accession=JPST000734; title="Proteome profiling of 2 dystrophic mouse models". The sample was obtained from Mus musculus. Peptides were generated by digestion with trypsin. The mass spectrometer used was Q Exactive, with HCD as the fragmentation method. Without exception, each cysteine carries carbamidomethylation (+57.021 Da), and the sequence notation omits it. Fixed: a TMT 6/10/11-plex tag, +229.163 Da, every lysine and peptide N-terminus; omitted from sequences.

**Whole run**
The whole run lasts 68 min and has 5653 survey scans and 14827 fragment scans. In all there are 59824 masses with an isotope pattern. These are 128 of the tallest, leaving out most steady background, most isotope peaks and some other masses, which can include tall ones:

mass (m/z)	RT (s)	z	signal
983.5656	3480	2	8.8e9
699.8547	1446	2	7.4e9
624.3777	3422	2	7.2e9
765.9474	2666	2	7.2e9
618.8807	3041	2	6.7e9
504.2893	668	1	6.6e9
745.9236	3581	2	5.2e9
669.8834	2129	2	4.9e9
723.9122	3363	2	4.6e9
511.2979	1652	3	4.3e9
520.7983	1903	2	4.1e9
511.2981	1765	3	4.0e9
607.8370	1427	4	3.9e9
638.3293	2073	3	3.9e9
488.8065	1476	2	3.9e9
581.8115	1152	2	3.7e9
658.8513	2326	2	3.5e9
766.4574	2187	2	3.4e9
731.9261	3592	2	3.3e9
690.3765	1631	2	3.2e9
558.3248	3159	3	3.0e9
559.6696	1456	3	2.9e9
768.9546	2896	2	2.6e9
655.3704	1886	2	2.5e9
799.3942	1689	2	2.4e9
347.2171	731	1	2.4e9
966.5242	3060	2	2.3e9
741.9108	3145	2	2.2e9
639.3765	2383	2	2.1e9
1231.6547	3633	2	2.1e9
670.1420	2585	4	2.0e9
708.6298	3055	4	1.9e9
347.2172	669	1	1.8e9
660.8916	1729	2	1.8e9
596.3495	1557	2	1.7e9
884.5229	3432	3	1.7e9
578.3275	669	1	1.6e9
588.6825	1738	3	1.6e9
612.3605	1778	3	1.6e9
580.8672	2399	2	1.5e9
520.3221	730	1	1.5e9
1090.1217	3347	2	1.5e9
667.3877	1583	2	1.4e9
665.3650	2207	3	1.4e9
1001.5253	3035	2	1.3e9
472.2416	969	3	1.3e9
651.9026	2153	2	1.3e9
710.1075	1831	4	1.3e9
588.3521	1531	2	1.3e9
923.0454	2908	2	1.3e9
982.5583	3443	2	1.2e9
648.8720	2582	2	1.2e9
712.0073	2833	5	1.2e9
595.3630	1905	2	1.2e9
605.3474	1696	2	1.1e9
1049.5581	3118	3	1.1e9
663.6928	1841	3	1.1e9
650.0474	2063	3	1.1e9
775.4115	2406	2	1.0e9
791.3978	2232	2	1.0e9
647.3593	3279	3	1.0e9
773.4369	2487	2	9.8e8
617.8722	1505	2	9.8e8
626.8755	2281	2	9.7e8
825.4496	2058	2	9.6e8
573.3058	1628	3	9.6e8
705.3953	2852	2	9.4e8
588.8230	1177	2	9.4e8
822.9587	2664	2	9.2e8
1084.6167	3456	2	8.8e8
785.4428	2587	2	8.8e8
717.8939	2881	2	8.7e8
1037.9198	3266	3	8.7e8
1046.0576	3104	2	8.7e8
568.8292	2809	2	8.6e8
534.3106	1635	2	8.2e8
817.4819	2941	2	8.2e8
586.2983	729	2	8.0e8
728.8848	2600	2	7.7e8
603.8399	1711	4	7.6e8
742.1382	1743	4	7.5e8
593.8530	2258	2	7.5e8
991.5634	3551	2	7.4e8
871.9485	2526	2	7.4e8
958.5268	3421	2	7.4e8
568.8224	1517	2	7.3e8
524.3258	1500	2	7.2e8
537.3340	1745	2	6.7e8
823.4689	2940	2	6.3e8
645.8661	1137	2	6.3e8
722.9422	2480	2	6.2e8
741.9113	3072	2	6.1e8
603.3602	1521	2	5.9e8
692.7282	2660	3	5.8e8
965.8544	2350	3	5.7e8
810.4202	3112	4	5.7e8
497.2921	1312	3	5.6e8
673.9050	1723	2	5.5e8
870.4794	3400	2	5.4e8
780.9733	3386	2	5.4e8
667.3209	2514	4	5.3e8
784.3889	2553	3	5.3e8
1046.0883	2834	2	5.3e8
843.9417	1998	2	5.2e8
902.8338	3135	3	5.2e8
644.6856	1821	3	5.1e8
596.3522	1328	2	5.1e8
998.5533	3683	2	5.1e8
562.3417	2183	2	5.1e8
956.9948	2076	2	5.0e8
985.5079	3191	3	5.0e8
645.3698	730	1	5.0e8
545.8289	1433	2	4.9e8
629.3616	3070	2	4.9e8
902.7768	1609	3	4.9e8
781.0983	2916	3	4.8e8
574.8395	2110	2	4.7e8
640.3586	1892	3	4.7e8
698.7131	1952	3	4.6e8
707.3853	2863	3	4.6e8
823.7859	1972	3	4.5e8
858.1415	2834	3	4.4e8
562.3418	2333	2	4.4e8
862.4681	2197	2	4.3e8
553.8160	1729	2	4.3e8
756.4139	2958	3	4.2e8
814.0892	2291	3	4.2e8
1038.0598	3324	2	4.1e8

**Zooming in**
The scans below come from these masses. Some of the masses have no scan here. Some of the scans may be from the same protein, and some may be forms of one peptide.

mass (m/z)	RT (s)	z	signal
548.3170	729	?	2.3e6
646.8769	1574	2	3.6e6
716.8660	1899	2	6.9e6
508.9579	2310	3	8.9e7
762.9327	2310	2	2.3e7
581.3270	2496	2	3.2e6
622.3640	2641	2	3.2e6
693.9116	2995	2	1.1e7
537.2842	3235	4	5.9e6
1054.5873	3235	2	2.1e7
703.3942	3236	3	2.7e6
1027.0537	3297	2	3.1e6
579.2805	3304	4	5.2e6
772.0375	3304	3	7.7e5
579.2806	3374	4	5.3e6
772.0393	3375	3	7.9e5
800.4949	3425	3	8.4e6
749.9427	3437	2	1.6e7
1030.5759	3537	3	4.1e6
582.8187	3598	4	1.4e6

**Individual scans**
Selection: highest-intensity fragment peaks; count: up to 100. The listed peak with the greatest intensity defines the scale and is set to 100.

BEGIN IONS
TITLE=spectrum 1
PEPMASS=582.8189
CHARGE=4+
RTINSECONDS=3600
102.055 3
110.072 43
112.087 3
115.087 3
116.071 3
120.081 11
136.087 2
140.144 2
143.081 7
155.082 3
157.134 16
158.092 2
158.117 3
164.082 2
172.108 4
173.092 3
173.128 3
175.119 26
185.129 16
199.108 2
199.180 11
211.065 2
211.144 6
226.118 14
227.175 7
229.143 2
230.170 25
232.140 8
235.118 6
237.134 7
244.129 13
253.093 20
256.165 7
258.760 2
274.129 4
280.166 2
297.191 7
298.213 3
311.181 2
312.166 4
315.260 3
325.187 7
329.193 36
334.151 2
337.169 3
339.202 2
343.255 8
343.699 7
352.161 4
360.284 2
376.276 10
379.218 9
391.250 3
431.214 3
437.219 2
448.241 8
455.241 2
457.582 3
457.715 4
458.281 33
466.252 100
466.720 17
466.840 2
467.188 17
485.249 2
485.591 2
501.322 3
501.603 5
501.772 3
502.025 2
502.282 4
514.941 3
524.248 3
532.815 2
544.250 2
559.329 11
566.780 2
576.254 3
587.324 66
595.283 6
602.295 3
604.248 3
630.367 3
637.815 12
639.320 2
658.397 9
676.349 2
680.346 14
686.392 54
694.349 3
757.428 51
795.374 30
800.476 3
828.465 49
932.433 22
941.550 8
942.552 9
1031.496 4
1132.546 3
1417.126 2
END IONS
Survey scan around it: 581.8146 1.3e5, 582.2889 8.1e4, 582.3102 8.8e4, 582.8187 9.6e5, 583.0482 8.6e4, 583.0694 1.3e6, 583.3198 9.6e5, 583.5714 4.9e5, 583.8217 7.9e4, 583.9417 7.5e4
Proposed peptide: IDEVAALIAATVHDVDHPGR
Est. probability: 0.50
Competing matches: LDEVAALIAATVHDVDHPGR, 0.50
Leucine and isoleucine cannot be told apart here.
From: High affinity cAMP-specific and IBMX-insensitive 3',5'-cyclic phosphodiesterase 8A (Pde8a, O88502) (or a close relative)
Identified fragments, assuming the first: 102.055: E immonium | 110.072: H immonium | 112.087: R-NH3 immonium | 115.087: AA-CO internal | 143.081: AA internal | 155.082: PG internal | 157.134: AL-CO internal | 158.092: y1-NH3 | 173.092: AT internal | 175.119: y1 | 185.129: AL internal | 199.180: LI-CO internal | 226.118: AAT-H2O internal | 227.175: LI internal | 230.170: whole tag | 232.140: y2 | 235.118: HP internal | 237.134: VH internal | 244.129: AAT internal | 253.093: HD internal | 256.165: AAL internal | 298.213: ALI internal | 311.181: y3-H2O | 312.166: y3-NH3 | 315.260: a1 | 329.193: y3 | 343.255: b1 | 352.161: VHD internal | 448.241: y4-H2O | 457.715: y8-H2O^2 | 458.281: b2 | 466.252: y4 | 466.720: y8^2 | 467.188: HDVD internal | 559.329: a3 | 566.780: y10^2 | 587.324: b3 | 602.295: y11^2 | 637.815: y12^2 | 658.397: a4 | 680.346: y6 | 686.392: b4 | 757.428: b5 | 795.374: y7 | 800.476: a6 | 828.465: b6 | 932.433: y8 | 941.550: b7 | 942.552: b7+i | 1031.496: y9 | 1132.546: y10

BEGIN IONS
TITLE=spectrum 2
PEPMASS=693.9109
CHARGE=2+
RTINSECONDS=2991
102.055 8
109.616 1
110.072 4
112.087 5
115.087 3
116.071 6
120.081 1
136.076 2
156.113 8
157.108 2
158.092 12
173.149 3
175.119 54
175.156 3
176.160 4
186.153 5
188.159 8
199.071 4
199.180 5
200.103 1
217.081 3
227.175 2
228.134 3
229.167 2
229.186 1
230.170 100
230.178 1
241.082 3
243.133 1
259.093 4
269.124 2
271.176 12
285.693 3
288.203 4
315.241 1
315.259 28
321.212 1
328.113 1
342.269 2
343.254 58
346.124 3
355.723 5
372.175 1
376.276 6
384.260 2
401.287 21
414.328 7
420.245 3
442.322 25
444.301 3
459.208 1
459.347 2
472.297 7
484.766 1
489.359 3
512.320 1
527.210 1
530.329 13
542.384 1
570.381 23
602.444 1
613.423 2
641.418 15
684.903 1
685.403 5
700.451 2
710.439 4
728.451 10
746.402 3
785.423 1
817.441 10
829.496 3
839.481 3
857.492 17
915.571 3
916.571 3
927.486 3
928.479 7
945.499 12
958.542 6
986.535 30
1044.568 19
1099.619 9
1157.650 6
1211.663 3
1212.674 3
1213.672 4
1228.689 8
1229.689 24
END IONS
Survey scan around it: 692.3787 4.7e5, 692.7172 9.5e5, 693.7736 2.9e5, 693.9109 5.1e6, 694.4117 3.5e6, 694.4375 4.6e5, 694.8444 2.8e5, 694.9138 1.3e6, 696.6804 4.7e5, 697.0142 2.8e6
Proposed peptide: LVQASEELLR
Est. probability: 0.99
From: Nucleoside diphosphate kinase 3 (Nme3, Q9WV85)
Identified fragments: 102.055: E immonium | 112.087: R-NH3 immonium | 157.108: y1-H2O | 158.092: y1-NH3 | 175.119: y1 | 199.071: SE-H2O internal | 199.180: LL-CO internal | 200.103: QA internal | 217.081: SE internal | 227.175: LL internal | 228.134: VQ internal | 230.170: whole tag | 241.082: EE-H2O internal | 243.133: EL internal | 259.093: EE internal | 271.176: y2-NH3 | 288.203: y2 | 315.259: a1 | 328.113: SEE-H2O internal | 343.254: b1 | 346.124: SEE internal | 372.175: EEL internal | 384.260: y3-NH3 | 401.287: y3 | 414.328: a2 | 442.322: b2 | 459.208: SEEL internal | 512.320: y4-H2O | 530.329: y4 | 542.384: a3 | 570.381: b3 | 613.423: a4 | 641.418: b4 | 684.903: parent-H2O^2 | 685.403: parent-NH3^2 | 700.451: a5 | 710.439: b5-H2O | 728.451: b5 | 746.402: y6 | 817.441: y7 | 829.496: a6 | 839.481: b6-H2O | 857.492: b6 | 927.486: y8-H2O | 928.479: y8-NH3 | 945.499: y8 | 958.542: a7 | 986.535: b7 | 1044.568: y9 | 1099.619: b8

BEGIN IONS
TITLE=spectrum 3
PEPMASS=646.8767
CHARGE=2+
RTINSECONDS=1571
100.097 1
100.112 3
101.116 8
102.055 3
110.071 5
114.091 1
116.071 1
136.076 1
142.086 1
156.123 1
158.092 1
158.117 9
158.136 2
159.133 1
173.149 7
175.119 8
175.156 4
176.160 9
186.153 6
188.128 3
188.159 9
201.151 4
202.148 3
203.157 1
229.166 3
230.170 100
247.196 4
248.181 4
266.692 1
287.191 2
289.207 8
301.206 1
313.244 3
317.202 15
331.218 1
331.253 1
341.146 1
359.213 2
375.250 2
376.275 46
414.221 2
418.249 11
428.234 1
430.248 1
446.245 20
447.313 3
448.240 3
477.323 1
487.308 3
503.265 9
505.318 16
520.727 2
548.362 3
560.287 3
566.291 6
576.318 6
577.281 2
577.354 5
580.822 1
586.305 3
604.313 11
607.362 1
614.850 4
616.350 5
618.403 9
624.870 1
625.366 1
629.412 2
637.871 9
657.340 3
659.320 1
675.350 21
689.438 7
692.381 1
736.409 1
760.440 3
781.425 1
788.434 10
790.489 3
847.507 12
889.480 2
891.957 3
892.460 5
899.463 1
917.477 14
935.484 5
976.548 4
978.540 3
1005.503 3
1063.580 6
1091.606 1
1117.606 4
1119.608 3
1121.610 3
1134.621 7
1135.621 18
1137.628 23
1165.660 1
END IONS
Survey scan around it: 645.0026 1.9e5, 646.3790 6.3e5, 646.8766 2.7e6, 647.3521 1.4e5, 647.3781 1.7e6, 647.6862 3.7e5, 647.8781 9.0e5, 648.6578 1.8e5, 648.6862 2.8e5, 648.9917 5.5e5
Proposed peptide: SQ(deam)GTALEK
Est. probability: 0.99
From: Malate dehydrogenase, cytoplasmic (Mdh1, P14152)
Identified fragments: 102.055: E immonium | 230.170: whole tag | 289.207: a1 | 317.202: b1 | 376.275: y1 | 418.249: a2 | 428.234: b2-H2O | 446.245: b2 | 487.308: y2-H2O | 503.265: b3 | 505.318: y2 | 576.318: a4 | 586.305: b4-H2O | 604.313: b4 | 618.403: y3 | 637.871: parent-H2O^2 | 657.340: b5-H2O | 675.350: b5 | 689.438: y4 | 760.440: a6 | 788.434: b6 | 790.489: y5 | 847.507: y6 | 889.480: a7 | 899.463: b7-H2O | 917.477: b7 | 976.548: y7

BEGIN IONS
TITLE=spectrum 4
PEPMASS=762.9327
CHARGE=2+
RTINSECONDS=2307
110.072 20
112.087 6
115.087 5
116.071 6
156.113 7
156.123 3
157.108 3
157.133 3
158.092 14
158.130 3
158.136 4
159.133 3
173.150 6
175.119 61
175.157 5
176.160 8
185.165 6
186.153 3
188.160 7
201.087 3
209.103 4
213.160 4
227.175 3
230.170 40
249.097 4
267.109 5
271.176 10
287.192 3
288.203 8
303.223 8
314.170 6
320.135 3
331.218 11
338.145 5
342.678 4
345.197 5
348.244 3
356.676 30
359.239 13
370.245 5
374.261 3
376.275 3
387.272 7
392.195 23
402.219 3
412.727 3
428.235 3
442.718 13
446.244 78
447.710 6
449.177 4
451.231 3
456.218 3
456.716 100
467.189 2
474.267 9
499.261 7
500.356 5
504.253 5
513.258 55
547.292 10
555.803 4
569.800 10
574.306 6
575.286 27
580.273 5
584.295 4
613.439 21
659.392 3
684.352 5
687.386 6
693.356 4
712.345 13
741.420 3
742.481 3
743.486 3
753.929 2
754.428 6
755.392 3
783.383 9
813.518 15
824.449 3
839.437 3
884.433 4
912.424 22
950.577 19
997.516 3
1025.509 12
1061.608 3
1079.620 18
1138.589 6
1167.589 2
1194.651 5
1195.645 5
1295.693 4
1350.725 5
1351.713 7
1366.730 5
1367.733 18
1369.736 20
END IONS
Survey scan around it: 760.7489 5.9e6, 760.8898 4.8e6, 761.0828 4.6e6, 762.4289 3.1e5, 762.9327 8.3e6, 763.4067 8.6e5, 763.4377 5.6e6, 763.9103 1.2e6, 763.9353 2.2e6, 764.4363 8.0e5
Proposed peptide: TDEHAELIVLR
Est. probability: 0.99
From: Sialidase-2 (Neu2, Q9JMH3)
Identified fragments: 110.072: H immonium | 112.087: R-NH3 immonium | 157.108: y1-H2O | 158.092: y1-NH3 | 175.119: y1 | 185.165: IV-CO internal | 201.087: AE internal | 209.103: HA internal | 213.160: IV internal | 227.175: LI internal | 230.170: whole tag | 249.097: EH-H2O internal | 267.109: EH internal | 271.176: y2-NH3 | 288.203: y2 | 303.223: a1 | 314.170: AEL internal | 320.135: EHA-H2O internal | 331.218: b1 | 338.145: EHA internal | 370.245: y3-NH3 | 387.272: y3 | 392.195: b5^2 | 428.235: b2-H2O | 446.244: b2 | 447.710: b6-H2O^2 | 451.231: HAEL internal | 456.716: b6^2 | 467.189: EHAE internal | 500.356: y4 | 504.253: b7-H2O^2 | 513.258: b7^2 | 547.292: a3 | 569.800: b8^2 | 575.286: b3 | 613.439: y5 | 684.352: a4 | 712.345: b4 | 742.481: y6 | 753.929: parent-H2O^2 | 755.392: a5 | 783.383: b5 | 813.518: y7 | 884.433: a6 | 912.424: b6 | 950.577: y8 | 997.516: a7 | 1025.509: b7 | 1061.608: y9-H2O | 1079.620: y9 | 1138.589: b8 | 1194.651: y10 | 1195.645: y10+i
Looks chimeric with: DTQLHLDDALR [z=2] - 359.239: y3 | 474.267: y4 | 574.306: b3 | 687.386: b4 | 824.449: b5 | 839.437: y7 | 1167.589: b8 | 1351.713: b10

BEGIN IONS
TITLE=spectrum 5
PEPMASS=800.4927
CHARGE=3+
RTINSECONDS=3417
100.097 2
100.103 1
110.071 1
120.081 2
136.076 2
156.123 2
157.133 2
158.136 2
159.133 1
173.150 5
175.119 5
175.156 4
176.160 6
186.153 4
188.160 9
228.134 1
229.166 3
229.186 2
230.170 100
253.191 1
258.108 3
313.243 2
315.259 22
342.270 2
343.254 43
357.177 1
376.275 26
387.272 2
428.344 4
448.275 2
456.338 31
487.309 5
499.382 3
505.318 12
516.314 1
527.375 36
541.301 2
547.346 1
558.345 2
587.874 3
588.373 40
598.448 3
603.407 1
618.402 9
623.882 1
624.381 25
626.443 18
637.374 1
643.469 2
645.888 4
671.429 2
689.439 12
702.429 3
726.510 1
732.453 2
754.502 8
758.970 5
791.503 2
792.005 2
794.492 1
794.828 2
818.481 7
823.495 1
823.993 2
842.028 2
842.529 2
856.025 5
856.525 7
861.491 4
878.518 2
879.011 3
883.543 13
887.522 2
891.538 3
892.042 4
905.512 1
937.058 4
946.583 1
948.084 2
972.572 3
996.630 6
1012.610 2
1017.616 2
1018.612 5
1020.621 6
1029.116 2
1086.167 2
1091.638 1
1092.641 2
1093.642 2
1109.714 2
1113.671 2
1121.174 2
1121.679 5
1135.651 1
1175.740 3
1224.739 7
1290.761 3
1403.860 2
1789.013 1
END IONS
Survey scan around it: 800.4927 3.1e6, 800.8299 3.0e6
Proposed peptide: LLAVQELLDKEALEK
Est. probability: 0.99
From: Endonuclease/exonuclease/phosphatase family domain-containing protein 1 (Eepd1, Q3TGW2)
Identified fragments: 228.134: VQ internal | 230.170: whole tag | 258.108: QE internal | 315.259: a1 | 343.254: b1 | 357.177: VQE internal | 376.275: y1 | 428.344: a2 | 456.338: b2 | 487.309: y2-H2O | 499.382: a3 | 505.318: y2 | 527.375: b3 | 558.345: KEA internal | 588.373: y6^2 | 598.448: a4 | 618.402: y3 | 626.443: b4 | 637.374: y7-NH3^2 | 645.888: y7^2 | 671.429: y4-H2O | 689.439: y4 | 702.429: y8^2 | 726.510: a5 | 754.502: b5 | 758.970: y9^2 | 791.503: b10^2 | 792.005: b10^2+i | 794.492: parent-H2O^3 | 794.828: parent-H2O^3+i | 818.481: y5 | 823.495: y10^2 | 823.993: y10^2+i | 856.025: b11^2 | 856.525: b11^2+i | 878.518: y11-H2O^2 | 879.011: y11-NH3^2 | 883.543: b6 | 887.522: y11^2 | 891.538: b12^2 | 892.042: b12^2+i | 937.058: y12^2 | 948.084: b13^2 | 972.572: y13^2 | 996.630: b7 | 1012.610: b14^2 | 1029.116: y14^2 | 1109.714: b8 | 1175.740: y6 | 1224.739: b9 | 1290.761: y7 | 1403.860: y8

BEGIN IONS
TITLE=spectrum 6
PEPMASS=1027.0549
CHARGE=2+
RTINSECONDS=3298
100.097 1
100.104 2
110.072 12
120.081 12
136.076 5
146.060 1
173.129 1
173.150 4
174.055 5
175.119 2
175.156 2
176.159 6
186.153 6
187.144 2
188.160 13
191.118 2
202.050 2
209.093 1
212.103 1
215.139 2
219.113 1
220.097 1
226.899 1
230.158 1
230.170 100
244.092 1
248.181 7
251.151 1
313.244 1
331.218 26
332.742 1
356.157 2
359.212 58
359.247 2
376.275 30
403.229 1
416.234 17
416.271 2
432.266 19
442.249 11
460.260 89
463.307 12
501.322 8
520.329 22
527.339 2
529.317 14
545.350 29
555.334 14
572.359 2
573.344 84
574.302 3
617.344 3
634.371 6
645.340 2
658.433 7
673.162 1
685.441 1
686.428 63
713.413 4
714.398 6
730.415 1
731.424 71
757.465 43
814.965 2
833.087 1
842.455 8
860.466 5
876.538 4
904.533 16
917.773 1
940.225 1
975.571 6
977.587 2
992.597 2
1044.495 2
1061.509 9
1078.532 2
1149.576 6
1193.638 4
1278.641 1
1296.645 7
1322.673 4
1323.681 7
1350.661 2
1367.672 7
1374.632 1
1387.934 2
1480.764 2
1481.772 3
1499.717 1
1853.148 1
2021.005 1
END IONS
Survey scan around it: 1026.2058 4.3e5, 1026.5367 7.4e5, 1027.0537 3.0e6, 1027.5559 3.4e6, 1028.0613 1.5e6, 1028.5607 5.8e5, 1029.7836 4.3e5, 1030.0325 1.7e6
Proposed peptide: ETIIAFAW(diox)EPNGSK
Est. probability: 0.90
From: Eukaryotic translation initiation factor 3 subunit B (Eif3b, Q8JZQ9)
Identified fragments: 120.081: F immonium | 187.144: TI-CO internal | 191.118: AF-CO internal | 212.103: PN internal | 215.139: TI internal | 219.113: AF internal | 230.170: whole tag | 331.218: a1 | 356.157: PNGS internal | 359.212: b1 | 359.247: y1-NH3 | 376.275: y1 | 432.266: a2 | 442.249: b2-H2O | 460.260: b2 | 463.307: y2 | 520.329: y3 | 545.350: a3 | 555.334: b3-H2O | 573.344: b3 | 617.344: y4-NH3 | 634.371: y4 | 658.433: a4 | 686.428: b4 | 713.413: y5-H2O | 714.398: y5-NH3 | 731.424: y5 | 757.465: b5 | 842.455: y6-H2O | 860.466: y6 | 876.538: a6 | 904.533: b6 | 975.571: b7 | 1061.509: y7-NH3 | 1078.532: y7 | 1149.576: y8 | 1193.638: b8 | 1278.641: y9-H2O | 1296.645: y9 | 1322.673: b9 | 1323.681: b9+i | 1350.661: y10-NH3 | 1367.672: y10 | 1480.764: y11 | 1481.772: y11+i

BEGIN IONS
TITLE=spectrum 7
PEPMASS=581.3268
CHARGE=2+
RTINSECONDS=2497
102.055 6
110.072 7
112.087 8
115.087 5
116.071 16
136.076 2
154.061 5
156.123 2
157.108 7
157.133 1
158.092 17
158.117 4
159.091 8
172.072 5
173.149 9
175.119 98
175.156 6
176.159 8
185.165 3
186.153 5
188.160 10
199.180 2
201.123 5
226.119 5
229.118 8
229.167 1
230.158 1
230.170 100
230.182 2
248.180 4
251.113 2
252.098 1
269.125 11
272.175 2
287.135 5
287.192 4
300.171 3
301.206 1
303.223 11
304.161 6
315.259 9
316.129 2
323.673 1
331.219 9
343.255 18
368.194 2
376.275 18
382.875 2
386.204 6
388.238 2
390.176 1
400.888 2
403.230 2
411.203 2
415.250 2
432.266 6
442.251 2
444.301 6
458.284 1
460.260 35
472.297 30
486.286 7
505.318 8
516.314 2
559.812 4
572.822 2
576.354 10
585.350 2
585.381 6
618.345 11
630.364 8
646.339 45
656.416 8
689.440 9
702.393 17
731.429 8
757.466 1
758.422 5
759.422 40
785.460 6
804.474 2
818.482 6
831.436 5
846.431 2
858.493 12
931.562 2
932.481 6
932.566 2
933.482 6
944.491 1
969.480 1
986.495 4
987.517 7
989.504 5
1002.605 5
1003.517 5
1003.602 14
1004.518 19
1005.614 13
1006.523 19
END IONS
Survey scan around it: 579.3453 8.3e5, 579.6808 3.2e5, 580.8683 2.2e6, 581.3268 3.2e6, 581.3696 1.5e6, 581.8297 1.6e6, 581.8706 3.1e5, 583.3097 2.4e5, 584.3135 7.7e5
Proposed peptide: TEWLVER
Est. probability: 0.99
From: Mitochondrial intermediate peptidase (Mipep, A6H611)
Identified fragments: 102.055: E immonium | 112.087: R-NH3 immonium | 157.108: y1-H2O | 158.092: y1-NH3 | 159.091: W immonium | 175.119: y1 | 230.170: whole tag | 287.135: y2-NH3 | 303.223: a1 | 304.161: y2 | 331.219: b1 | 386.204: y3-NH3 | 403.230: y3 | 432.266: a2 | 442.251: b2-H2O | 460.260: b2 | 516.314: y4 | 618.345: a3 | 646.339: b3 | 702.393: y5 | 731.429: a4 | 759.422: b4 | 831.436: y6 | 858.493: b5

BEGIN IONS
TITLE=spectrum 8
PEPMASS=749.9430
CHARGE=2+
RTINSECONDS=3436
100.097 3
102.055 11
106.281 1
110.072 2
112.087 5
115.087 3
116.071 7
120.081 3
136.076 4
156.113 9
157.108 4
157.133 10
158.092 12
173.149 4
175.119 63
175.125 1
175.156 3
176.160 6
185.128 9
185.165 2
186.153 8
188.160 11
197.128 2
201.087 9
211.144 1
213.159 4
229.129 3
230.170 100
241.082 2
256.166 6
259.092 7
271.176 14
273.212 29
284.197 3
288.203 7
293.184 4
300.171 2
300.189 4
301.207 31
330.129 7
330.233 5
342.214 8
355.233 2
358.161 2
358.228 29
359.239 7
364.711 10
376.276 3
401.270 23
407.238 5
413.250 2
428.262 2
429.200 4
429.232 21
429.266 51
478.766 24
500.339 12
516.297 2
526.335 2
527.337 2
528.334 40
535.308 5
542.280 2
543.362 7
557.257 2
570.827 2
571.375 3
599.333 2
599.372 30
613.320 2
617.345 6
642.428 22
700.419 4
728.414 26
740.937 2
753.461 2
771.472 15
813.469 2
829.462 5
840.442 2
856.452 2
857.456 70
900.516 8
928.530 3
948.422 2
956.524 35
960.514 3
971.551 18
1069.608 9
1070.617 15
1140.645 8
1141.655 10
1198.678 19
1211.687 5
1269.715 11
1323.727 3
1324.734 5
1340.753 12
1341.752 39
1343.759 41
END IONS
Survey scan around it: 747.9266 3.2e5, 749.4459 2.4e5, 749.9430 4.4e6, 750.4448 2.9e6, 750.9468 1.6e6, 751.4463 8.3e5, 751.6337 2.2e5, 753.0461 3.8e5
Proposed peptide: AGAVAEEVLAAIR
Est. probability: 0.99
From: ATP-dependent translocase ABCB1 (Abcb1a, P21447) (or a close relative)
Identified fragments: 102.055: E immonium | 112.087: R-NH3 immonium | 157.108: y1-H2O | 157.133: LA-CO internal | 158.092: y1-NH3 | 175.119: y1 | 185.128: LA internal | 185.165: VL-CO internal | 201.087: AE internal | 213.159: VL internal | 230.170: whole tag | 241.082: EE-H2O internal | 256.166: LAA internal | 259.092: EE internal | 271.176: y2-NH3 | 273.212: a1 | 284.197: VLA internal | 288.203: y2 | 301.207: b1 | 330.129: AEE internal | 330.233: a2 | 342.214: y3-NH3 | 355.233: VLAA internal | 358.161: EEV internal | 358.228: b2 | 359.239: y3 | 401.270: a3 | 413.250: y4-NH3 | 429.200: VAEE internal | 429.266: b3 | 500.339: a4 | 526.335: y5-NH3 | 528.334: b4 | 543.362: y5 | 571.375: a5 | 599.372: b5 | 642.428: y6 | 700.419: a6 | 728.414: b6 | 740.937: parent-H2O^2 | 753.461: y7-H2O | 771.472: y7 | 829.462: a7 | 857.456: b7 | 900.516: y8 | 928.530: a8 | 956.524: b8 | 971.551: y9 | 1069.608: b9 | 1070.617: y10 | 1140.645: b10 | 1141.655: y11 | 1198.678: y12 | 1211.687: b11

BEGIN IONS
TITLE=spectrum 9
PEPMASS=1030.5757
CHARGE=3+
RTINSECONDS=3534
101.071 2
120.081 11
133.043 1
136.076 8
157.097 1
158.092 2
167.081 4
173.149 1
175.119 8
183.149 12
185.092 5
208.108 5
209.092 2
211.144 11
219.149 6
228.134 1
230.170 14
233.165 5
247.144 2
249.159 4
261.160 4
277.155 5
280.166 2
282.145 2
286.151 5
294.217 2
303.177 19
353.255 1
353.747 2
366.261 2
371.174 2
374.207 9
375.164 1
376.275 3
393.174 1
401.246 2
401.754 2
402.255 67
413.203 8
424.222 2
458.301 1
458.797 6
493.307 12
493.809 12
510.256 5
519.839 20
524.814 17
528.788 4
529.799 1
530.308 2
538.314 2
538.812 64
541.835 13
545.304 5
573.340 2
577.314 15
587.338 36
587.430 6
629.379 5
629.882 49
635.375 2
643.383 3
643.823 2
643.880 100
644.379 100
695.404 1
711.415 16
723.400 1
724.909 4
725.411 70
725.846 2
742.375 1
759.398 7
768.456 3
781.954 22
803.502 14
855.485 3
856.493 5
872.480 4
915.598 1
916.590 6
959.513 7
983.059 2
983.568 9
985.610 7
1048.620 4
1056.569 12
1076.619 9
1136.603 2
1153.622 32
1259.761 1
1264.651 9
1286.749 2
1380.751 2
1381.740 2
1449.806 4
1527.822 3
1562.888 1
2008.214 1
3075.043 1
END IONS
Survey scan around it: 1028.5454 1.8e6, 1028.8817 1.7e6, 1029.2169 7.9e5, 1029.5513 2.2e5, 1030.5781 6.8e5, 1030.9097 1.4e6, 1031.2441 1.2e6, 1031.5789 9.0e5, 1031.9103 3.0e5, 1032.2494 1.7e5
Proposed peptide: KTDLCPIYIFVQPPSLDVLEQR
Est. probability: 0.99
From: Guanylate kinase (Guk1, Q64520)
Identified fragments: 101.071: Q immonium | 120.081: F immonium | 133.043: C(cam) immonium | 136.076: Y immonium | 157.097: PS-CO internal | 158.092: y1-NH3 | 167.081: PS-H2O internal | 175.119: y1 | 183.149: PI-CO internal | 185.092: PS internal | 211.144: PI internal | 219.149: FV-CO internal | 228.134: VQ internal | 230.170: whole tag | 233.165: IF-CO internal | 247.144: FV internal | 249.159: IY-CO internal | 261.160: IF internal | 277.155: IY internal | 282.145: PPS internal | 286.151: y2-NH3 | 294.217: b1^2 | 303.177: y2 | 371.174: LCP internal | 374.207: PIY internal | 402.255: b3^2 | 413.203: PSLD internal | 424.222: YIF internal | 458.797: b4^2 | 510.256: PPSLD internal | 528.788: y9^2 | 538.812: b5^2 | 545.304: y4 | 577.314: y10^2 | 587.338: b6^2 | 587.430: b1 | 643.880: b7^2 | 644.379: b7^2+i | 725.411: b8^2 | 742.375: y6-NH3 | 759.398: y6 | 781.954: b9^2 | 803.502: b3 | 855.485: b10^2 | 872.480: y7 | 916.590: b4 | 959.513: y8 | 1048.620: a5 | 1056.569: y9 | 1076.619: b5 | 1136.603: y10-NH3 | 1153.622: y10 | 1264.651: y11-NH3 | 1286.749: b7 | 1380.751: y12 | 1449.806: b8 | 1527.822: y13 | 1562.888: b9

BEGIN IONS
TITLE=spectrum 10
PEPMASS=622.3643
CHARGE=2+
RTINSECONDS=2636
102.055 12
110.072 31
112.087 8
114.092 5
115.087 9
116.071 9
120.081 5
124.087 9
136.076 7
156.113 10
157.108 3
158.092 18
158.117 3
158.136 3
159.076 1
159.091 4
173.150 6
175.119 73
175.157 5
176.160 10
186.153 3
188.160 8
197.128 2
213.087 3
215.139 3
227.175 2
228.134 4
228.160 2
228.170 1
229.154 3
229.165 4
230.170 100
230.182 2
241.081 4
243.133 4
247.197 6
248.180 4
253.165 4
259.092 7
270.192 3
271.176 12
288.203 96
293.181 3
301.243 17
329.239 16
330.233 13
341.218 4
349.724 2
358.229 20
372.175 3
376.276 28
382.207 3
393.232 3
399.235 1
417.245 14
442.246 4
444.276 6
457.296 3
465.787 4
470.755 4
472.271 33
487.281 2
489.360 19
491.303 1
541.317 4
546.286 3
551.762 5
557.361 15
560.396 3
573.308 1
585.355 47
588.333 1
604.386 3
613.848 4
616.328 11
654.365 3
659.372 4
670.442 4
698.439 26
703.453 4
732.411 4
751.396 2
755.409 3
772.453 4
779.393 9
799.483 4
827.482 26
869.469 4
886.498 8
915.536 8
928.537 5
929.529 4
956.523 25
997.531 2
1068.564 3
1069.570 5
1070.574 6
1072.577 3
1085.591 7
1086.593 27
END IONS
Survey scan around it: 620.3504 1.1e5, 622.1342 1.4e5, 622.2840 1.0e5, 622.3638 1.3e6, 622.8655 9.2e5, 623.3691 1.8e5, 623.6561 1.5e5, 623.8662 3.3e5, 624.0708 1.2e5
Proposed peptide: QNLIEELR
Est. probability: 0.99
From: mRNA turnover protein 4 homolog (Mrto4, Q9D0I8)
Identified fragments: 102.055: E immonium | 112.087: R-NH3 immonium | 157.108: y1-H2O | 158.092: y1-NH3 | 175.119: y1 | 215.139: IE-CO internal | 227.175: LI internal | 228.134: NL internal | 230.170: whole tag | 241.081: EE-H2O internal | 243.133: IE internal | 259.092: EE internal | 270.192: y2-H2O | 271.176: y2-NH3 | 288.203: y2 | 330.233: a1 | 341.218: NLI internal | 358.229: b1 | 372.175: IEE internal | 399.235: y3-H2O | 417.245: y3 | 444.276: a2 | 472.271: b2 | 546.286: y4 | 557.361: a3 | 585.355: b3 | 613.848: parent-NH3^2 | 659.372: y5 | 670.442: a4 | 698.439: b4 | 772.453: y6 | 799.483: a5 | 827.482: b5 | 869.469: y7-NH3 | 886.498: y7 | 956.523: b6

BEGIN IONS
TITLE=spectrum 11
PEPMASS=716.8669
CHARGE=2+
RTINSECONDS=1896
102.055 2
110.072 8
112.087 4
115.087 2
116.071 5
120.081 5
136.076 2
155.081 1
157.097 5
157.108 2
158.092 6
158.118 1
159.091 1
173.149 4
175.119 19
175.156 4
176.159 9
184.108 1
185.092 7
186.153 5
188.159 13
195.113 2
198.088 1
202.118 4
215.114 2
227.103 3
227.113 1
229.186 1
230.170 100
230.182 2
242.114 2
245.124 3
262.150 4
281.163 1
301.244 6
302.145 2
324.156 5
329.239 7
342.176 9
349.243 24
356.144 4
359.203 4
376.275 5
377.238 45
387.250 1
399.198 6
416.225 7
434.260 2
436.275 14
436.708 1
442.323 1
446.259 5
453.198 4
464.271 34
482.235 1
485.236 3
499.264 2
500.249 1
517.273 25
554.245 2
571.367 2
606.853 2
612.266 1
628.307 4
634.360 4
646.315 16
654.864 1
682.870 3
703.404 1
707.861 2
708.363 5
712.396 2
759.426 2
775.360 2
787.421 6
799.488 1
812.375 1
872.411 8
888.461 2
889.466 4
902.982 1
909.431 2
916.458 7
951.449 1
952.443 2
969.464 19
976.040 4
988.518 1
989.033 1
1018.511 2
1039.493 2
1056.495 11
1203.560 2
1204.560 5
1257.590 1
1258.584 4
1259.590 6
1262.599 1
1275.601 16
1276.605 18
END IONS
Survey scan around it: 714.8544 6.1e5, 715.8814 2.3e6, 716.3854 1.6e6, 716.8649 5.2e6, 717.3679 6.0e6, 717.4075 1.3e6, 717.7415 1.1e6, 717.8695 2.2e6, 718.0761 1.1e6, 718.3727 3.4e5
Proposed peptide: FSPPEETGPSR
Est. probability: 0.99
From: Transport and Golgi organization protein 1 homolog (Mia3, Q8BI84)
Identified fragments: 102.055: E immonium | 112.087: R-NH3 immonium | 120.081: F immonium | 155.081: GP internal | 157.097: SP-CO internal | 157.108: y1-H2O | 158.092: y1-NH3 | 175.119: y1 | 185.092: SP internal | 195.113: PP internal | 227.103: PE internal | 230.170: whole tag | 242.114: GPS internal | 245.124: y2-NH3 | 262.150: y2 | 324.156: PPE internal | 342.176: y3-NH3 | 349.243: a1 | 356.144: PEE internal | 359.203: y3 | 377.238: b1 | 399.198: y4-NH3 | 416.225: y4 | 436.275: a2 | 436.708: y8^2 | 446.259: b2-H2O | 453.198: PPEE internal | 464.271: b2 | 485.236: y9^2 | 499.264: y5-H2O | 500.249: y5-NH3 | 517.273: y5 | 554.245: PPEET internal | 628.307: y6-H2O | 646.315: y6 | 707.861: parent-H2O^2 | 759.426: a5 | 775.360: y7 | 787.421: b5 | 872.411: y8 | 888.461: a6 | 916.458: b6 | 951.449: y9-H2O | 952.443: y9-NH3 | 969.464: y9 | 1056.495: y10

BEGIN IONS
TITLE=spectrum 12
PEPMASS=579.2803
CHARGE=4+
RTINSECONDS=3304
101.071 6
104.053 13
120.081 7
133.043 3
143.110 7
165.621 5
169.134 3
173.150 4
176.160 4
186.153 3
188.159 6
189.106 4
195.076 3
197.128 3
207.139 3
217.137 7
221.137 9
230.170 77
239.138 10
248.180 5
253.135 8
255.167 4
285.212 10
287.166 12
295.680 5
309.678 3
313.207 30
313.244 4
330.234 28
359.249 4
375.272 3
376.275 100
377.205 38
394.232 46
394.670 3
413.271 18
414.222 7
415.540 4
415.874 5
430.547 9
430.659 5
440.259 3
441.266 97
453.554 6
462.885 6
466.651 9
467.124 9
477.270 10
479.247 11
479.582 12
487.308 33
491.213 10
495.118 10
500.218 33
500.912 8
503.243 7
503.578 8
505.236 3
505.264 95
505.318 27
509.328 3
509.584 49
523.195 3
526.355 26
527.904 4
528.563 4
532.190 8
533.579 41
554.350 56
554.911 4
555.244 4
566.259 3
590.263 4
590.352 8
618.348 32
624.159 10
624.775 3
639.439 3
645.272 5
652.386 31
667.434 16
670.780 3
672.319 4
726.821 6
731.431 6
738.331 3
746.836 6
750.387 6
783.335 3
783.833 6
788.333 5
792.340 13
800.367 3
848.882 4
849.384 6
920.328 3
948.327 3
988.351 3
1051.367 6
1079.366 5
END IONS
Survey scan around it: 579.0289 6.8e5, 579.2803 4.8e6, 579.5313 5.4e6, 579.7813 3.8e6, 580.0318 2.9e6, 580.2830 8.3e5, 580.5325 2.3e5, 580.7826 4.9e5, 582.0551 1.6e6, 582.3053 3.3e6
Proposed peptide: M(ox)QLIMLCYNPDFEK with a calcium ion in place of two protons (+37.947 Da); the site is not settled
Est. probability: 0.90
From: Glutathione S-transferase Mu 1 (Gstm1, P10649)
Identified fragments: 101.071: Q immonium | 104.053: M immonium | 120.081: F immonium | 133.043: C(cam) immonium | 230.170: whole tag | 359.249: y1-NH3 | 376.275: y1 | 377.205: b1 | 394.670: y4-NH3^2 | 441.266: b2-CH4SO | 477.270: a2 | 487.308: y2-H2O | 500.218: y6-NH3^2 | 505.264: b2 | 505.318: y2 | 554.350: b3-CH4SO | 590.263: y7^2 | 590.352: a3 | 618.348: b3 | 652.386: y3 | 667.434: b4-CH4SO | 726.821: y9^2 | 731.431: b4 | 783.335: y10-H2O^2 | 783.833: y10-NH3^2 | 788.333: y4-NH3 | 792.340: y10^2 | 848.882: y11^2 | 849.384: y11^2+i

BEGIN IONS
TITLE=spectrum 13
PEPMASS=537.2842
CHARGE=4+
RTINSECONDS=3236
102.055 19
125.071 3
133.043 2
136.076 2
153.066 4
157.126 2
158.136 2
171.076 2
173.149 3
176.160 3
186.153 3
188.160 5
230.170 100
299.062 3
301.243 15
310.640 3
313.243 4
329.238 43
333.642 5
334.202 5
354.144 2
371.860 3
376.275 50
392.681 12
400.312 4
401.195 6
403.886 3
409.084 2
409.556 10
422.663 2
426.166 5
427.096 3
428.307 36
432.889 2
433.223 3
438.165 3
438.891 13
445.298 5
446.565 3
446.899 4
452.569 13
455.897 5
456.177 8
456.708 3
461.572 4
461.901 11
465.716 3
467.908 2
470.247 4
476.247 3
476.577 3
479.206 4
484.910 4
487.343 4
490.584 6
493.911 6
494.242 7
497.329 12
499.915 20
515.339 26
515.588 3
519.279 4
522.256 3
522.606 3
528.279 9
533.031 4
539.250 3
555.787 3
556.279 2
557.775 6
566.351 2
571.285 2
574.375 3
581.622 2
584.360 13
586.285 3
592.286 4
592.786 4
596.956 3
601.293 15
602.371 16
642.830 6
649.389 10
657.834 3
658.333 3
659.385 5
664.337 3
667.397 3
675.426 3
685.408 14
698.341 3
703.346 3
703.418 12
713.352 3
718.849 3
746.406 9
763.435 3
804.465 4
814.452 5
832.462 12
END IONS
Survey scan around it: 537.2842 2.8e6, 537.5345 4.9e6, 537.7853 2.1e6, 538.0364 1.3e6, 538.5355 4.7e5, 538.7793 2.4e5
Proposed peptide: VVSSTELSALENICK plus a calcium ion in place of two protons (+37.947 Da), site not determined
Est. probability: 0.90
From: Threonine--tRNA ligase 2, cytoplasmic (Tars3, Q8BLY2)
Identified fragments: 102.055: E immonium | 133.043: C(cam) immonium | 230.170: whole tag | 301.243: a1 | 329.238: b1 | 376.275: y1 | 400.312: a2 | 428.307: b2 | 456.708: y5-H2O^2 | 465.716: y5^2 | 487.343: a3 | 497.329: b3-H2O | 515.339: b3 | 519.279: y2-NH3 | 522.256: y6^2 | 533.031: parent-NH3^4 | 557.775: y7^2 | 574.375: a4 | 584.360: b4-H2O | 592.286: y8-H2O^2 | 592.786: y8-H2O^2+i | 601.293: y8^2 | 602.371: b4 | 649.389: y3 | 657.834: y9^2 | 658.333: y9^2+i | 675.426: a5 | 685.408: b5-H2O | 703.418: b5 | 713.352: y10-H2O^2 | 746.406: y4-NH3 | 763.435: y4 | 804.465: a6 | 814.452: b6-H2O | 832.462: b6

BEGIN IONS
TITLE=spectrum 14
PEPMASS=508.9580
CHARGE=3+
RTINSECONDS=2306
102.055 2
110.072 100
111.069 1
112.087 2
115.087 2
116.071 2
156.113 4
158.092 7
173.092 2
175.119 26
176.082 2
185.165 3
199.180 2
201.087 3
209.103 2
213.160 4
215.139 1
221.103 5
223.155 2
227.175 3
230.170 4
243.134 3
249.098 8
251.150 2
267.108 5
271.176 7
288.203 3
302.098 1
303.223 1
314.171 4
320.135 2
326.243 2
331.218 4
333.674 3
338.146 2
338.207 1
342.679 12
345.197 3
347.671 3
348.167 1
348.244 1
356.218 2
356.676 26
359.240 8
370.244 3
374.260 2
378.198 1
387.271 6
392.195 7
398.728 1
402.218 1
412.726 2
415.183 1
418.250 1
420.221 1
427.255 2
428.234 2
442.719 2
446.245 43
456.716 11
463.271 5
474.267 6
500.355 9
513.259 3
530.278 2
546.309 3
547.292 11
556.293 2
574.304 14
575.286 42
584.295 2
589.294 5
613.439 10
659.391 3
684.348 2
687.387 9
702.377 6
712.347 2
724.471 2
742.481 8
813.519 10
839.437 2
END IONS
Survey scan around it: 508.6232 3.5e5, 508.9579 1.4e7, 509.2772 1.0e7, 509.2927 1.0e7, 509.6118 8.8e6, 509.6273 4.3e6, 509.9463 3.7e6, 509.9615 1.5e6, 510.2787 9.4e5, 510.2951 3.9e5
The same neutral mass as scan 4, in a different charge state and at about the same time. Recurring here: scan 4's b7^2, y1, y2, y3, y4, y5, y6 and y7.
Proposed peptide: TDEHAELIVLR
Est. probability: 0.99
From: Sialidase-2 (Neu2, Q9JMH3)
Identified fragments: 102.055: E immonium | 110.072: H immonium | 112.087: R-NH3 immonium | 158.092: y1-NH3 | 173.092: AE-CO internal | 175.119: y1 | 185.165: IV-CO internal | 199.180: LI-CO internal | 201.087: AE internal | 209.103: HA internal | 213.160: IV internal | 215.139: EL-CO internal | 227.175: LI internal | 230.170: whole tag | 243.134: EL internal | 249.098: EH-H2O internal | 267.108: EH internal | 271.176: y2-NH3 | 288.203: y2 | 303.223: a1 | 314.171: AEL internal | 320.135: EHA-H2O internal | 326.243: LIV internal | 331.218: b1 | 338.146: EHA internal | 338.207: ELI-H2O internal | 347.671: b4-H2O^2 | 356.218: ELI internal | 356.676: b4^2 | 370.244: y3-NH3 | 387.271: y3 | 392.195: b5^2 | 418.250: a2 | 427.255: AELI internal | 428.234: b2-H2O | 446.245: b2 | 456.716: b6^2 | 500.355: y4 | 513.259: b7^2 | 547.292: a3 | 575.286: b3 | 613.439: y5 | 684.348: a4 | 712.347: b4 | 724.471: y6-H2O | 742.481: y6 | 813.519: y7
Looks chimeric with: DTQLHLDDALR [z=3] - 359.240: y3 | 474.267: y4 | 574.304: b3 | 589.294: y5 | 687.387: b4 | 702.377: y6 | 839.437: y7

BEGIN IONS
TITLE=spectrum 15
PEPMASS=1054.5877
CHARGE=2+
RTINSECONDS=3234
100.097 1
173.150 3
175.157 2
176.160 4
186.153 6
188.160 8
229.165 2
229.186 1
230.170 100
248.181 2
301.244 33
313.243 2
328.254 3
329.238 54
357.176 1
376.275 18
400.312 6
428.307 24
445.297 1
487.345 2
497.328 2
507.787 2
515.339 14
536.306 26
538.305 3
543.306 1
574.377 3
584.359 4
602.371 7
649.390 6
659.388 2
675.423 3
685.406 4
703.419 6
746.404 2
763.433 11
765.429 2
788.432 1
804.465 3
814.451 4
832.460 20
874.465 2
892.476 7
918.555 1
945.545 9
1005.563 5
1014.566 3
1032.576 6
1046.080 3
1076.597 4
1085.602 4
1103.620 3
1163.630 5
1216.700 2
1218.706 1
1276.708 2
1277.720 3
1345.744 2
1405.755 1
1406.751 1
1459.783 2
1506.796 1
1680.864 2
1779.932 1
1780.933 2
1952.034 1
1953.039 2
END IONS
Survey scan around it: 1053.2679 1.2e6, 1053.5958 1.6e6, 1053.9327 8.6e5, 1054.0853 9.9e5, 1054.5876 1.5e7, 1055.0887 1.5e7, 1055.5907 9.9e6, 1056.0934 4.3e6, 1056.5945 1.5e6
Compared with scan 13, the neutral mass is about 37.95 Da lighter. Shared peaks include that scan's b2, b3, b4, b5, b6, y1, y3 and y4.
Proposed peptide: VVSSTELSALENICK
Est. probability: 0.99
From: Threonine--tRNA ligase 2, cytoplasmic (Tars3, Q8BLY2)
Identified fragments: 230.170: whole tag | 301.244: a1 | 329.238: b1 | 357.176: LEN internal | 376.275: y1 | 400.312: a2 | 428.307: b2 | 487.345: a3 | 497.328: b3-H2O | 515.339: b3 | 536.306: y2 | 574.377: a4 | 584.359: b4-H2O | 602.371: b4 | 649.390: y3 | 675.423: a5 | 685.406: b5-H2O | 703.419: b5 | 746.404: y4-NH3 | 763.433: y4 | 804.465: a6 | 814.451: b6-H2O | 832.460: b6 | 874.465: y5-H2O | 892.476: y5 | 945.545: b7 | 1005.563: y6 | 1014.566: b8-H2O | 1032.576: b8 | 1046.080: parent-NH3^2 | 1076.597: y7 | 1085.602: b9-H2O | 1103.620: b9 | 1163.630: y8 | 1216.700: b10 | 1276.708: y9 | 1277.720: y9+i | 1345.744: b11 | 1405.755: y10 | 1406.751: y10+i | 1459.783: b12 | 1506.796: y11 | 1680.864: y13 | 1779.932: y14 | 1780.933: y14+i

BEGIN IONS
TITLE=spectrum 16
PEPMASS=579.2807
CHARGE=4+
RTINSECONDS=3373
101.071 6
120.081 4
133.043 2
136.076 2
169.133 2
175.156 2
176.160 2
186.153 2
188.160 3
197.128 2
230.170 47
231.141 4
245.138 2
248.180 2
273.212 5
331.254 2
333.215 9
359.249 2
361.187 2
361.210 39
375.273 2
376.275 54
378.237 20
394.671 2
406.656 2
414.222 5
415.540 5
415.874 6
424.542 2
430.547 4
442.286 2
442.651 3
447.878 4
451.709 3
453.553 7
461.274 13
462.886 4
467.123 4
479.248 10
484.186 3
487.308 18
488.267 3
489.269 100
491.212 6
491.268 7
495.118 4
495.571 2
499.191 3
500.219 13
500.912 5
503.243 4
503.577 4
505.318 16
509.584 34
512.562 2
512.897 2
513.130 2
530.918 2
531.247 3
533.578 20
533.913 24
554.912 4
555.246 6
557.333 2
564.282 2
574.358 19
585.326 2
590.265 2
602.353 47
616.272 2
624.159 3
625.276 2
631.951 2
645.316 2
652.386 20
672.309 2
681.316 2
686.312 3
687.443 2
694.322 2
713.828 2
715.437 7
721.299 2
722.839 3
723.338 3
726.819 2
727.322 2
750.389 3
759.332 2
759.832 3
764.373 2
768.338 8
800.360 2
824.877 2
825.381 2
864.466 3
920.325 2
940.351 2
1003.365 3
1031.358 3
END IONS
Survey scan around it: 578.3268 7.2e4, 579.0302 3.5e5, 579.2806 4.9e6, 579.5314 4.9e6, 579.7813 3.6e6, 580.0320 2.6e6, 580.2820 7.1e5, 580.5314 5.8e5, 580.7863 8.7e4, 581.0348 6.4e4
Same precursor as scan 12. A modification may sit on another residue here, which would move the fragments between the two sites. Shared peaks include that scan's y1, y2, y3, y7^2 and y9^2.
Proposed peptide: MQLIM(ox)LCYNPDFEK with a calcium ion in place of two protons (+37.947 Da) (unlocalised)
Est. probability: 0.90
From: Glutathione S-transferase Mu 1 (Gstm1, P10649)
Identified fragments: 101.071: Q immonium | 120.081: F immonium | 133.043: C(cam) immonium | 136.076: Y immonium | 230.170: whole tag | 333.215: a1 | 359.249: y1-NH3 | 361.210: b1 | 376.275: y1 | 394.671: y4-NH3^2 | 451.709: y5^2 | 461.274: a2 | 487.308: y2-H2O | 489.269: b2 | 500.219: y6-NH3^2 | 505.318: y2 | 574.358: a3 | 585.326: b3-NH3 | 590.265: y7^2 | 602.353: b3 | 652.386: y3 | 687.443: a4 | 715.437: b4 | 726.819: y9^2 | 727.322: y9^2+i

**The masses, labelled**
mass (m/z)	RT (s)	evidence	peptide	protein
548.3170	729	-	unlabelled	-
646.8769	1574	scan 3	SQ(deam)GTALEK	Mdh1
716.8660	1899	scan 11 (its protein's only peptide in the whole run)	FSPPEETGPSR	Mia3 (rests on one peptide)
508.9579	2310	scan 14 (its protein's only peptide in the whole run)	TDEHAELIVLR	Neu2 (rests on one peptide)
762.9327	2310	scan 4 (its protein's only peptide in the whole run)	TDEHAELIVLR	Neu2 (rests on one peptide)
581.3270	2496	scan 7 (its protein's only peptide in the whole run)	TEWLVER	Mipep (rests on one peptide)
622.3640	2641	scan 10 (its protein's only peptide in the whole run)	QNLIEELR	Mrto4 (rests on one peptide)
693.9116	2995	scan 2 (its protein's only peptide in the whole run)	LVQASEELLR	Nme3 (rests on one peptide)
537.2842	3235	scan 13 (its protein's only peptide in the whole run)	VVSSTELSALENICK with a calcium ion in place of two protons (+37.947 Da) (unlocalised)	Tars3 (rests on one peptide)
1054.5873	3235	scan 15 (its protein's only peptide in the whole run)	VVSSTELSALENICK	Tars3 (rests on one peptide)
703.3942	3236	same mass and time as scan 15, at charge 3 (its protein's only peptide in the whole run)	VVSSTELSALENICK	Tars3 (rests on one peptide)
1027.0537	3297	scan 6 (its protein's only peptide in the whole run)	ETIIAFAW(diox)EPNGSK	Eif3b (rests on one peptide)
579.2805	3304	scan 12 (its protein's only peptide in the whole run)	M(ox)QLIMLCYNPDFEK with a calcium ion in place of two protons (+37.947 Da) (unlocalised)	Gstm1 (rests on one peptide)
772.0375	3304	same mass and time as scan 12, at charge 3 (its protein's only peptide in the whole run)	M(ox)QLIMLCYNPDFEK with a calcium ion in place of two protons (+37.947 Da); the site is not settled	Gstm1 (rests on one peptide)
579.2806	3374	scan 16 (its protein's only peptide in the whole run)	MQLIM(ox)LCYNPDFEK, carrying a calcium ion in place of two protons (+37.947 Da) at an undetermined site	Gstm1 (rests on one peptide)
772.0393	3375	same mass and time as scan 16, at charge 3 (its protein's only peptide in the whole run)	MQLIM(ox)LCYNPDFEK, carrying a calcium ion in place of two protons (+37.947 Da) at an undetermined site	Gstm1 (rests on one peptide)
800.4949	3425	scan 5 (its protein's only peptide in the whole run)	LLAVQELLDKEALEK	Eepd1 (rests on one peptide)
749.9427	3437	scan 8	AGAVAEEVLAAIR	Abcb1a (or a close relative)
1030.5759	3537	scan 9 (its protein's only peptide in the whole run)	KTDLCPIYIFVQPPSLDVLEQR	Guk1 (rests on one peptide)
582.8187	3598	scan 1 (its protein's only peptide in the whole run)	IDEVAALIAATVHDVDHPGR (I or L uncertain)	Pde8a (or a close relative) (rests on one peptide)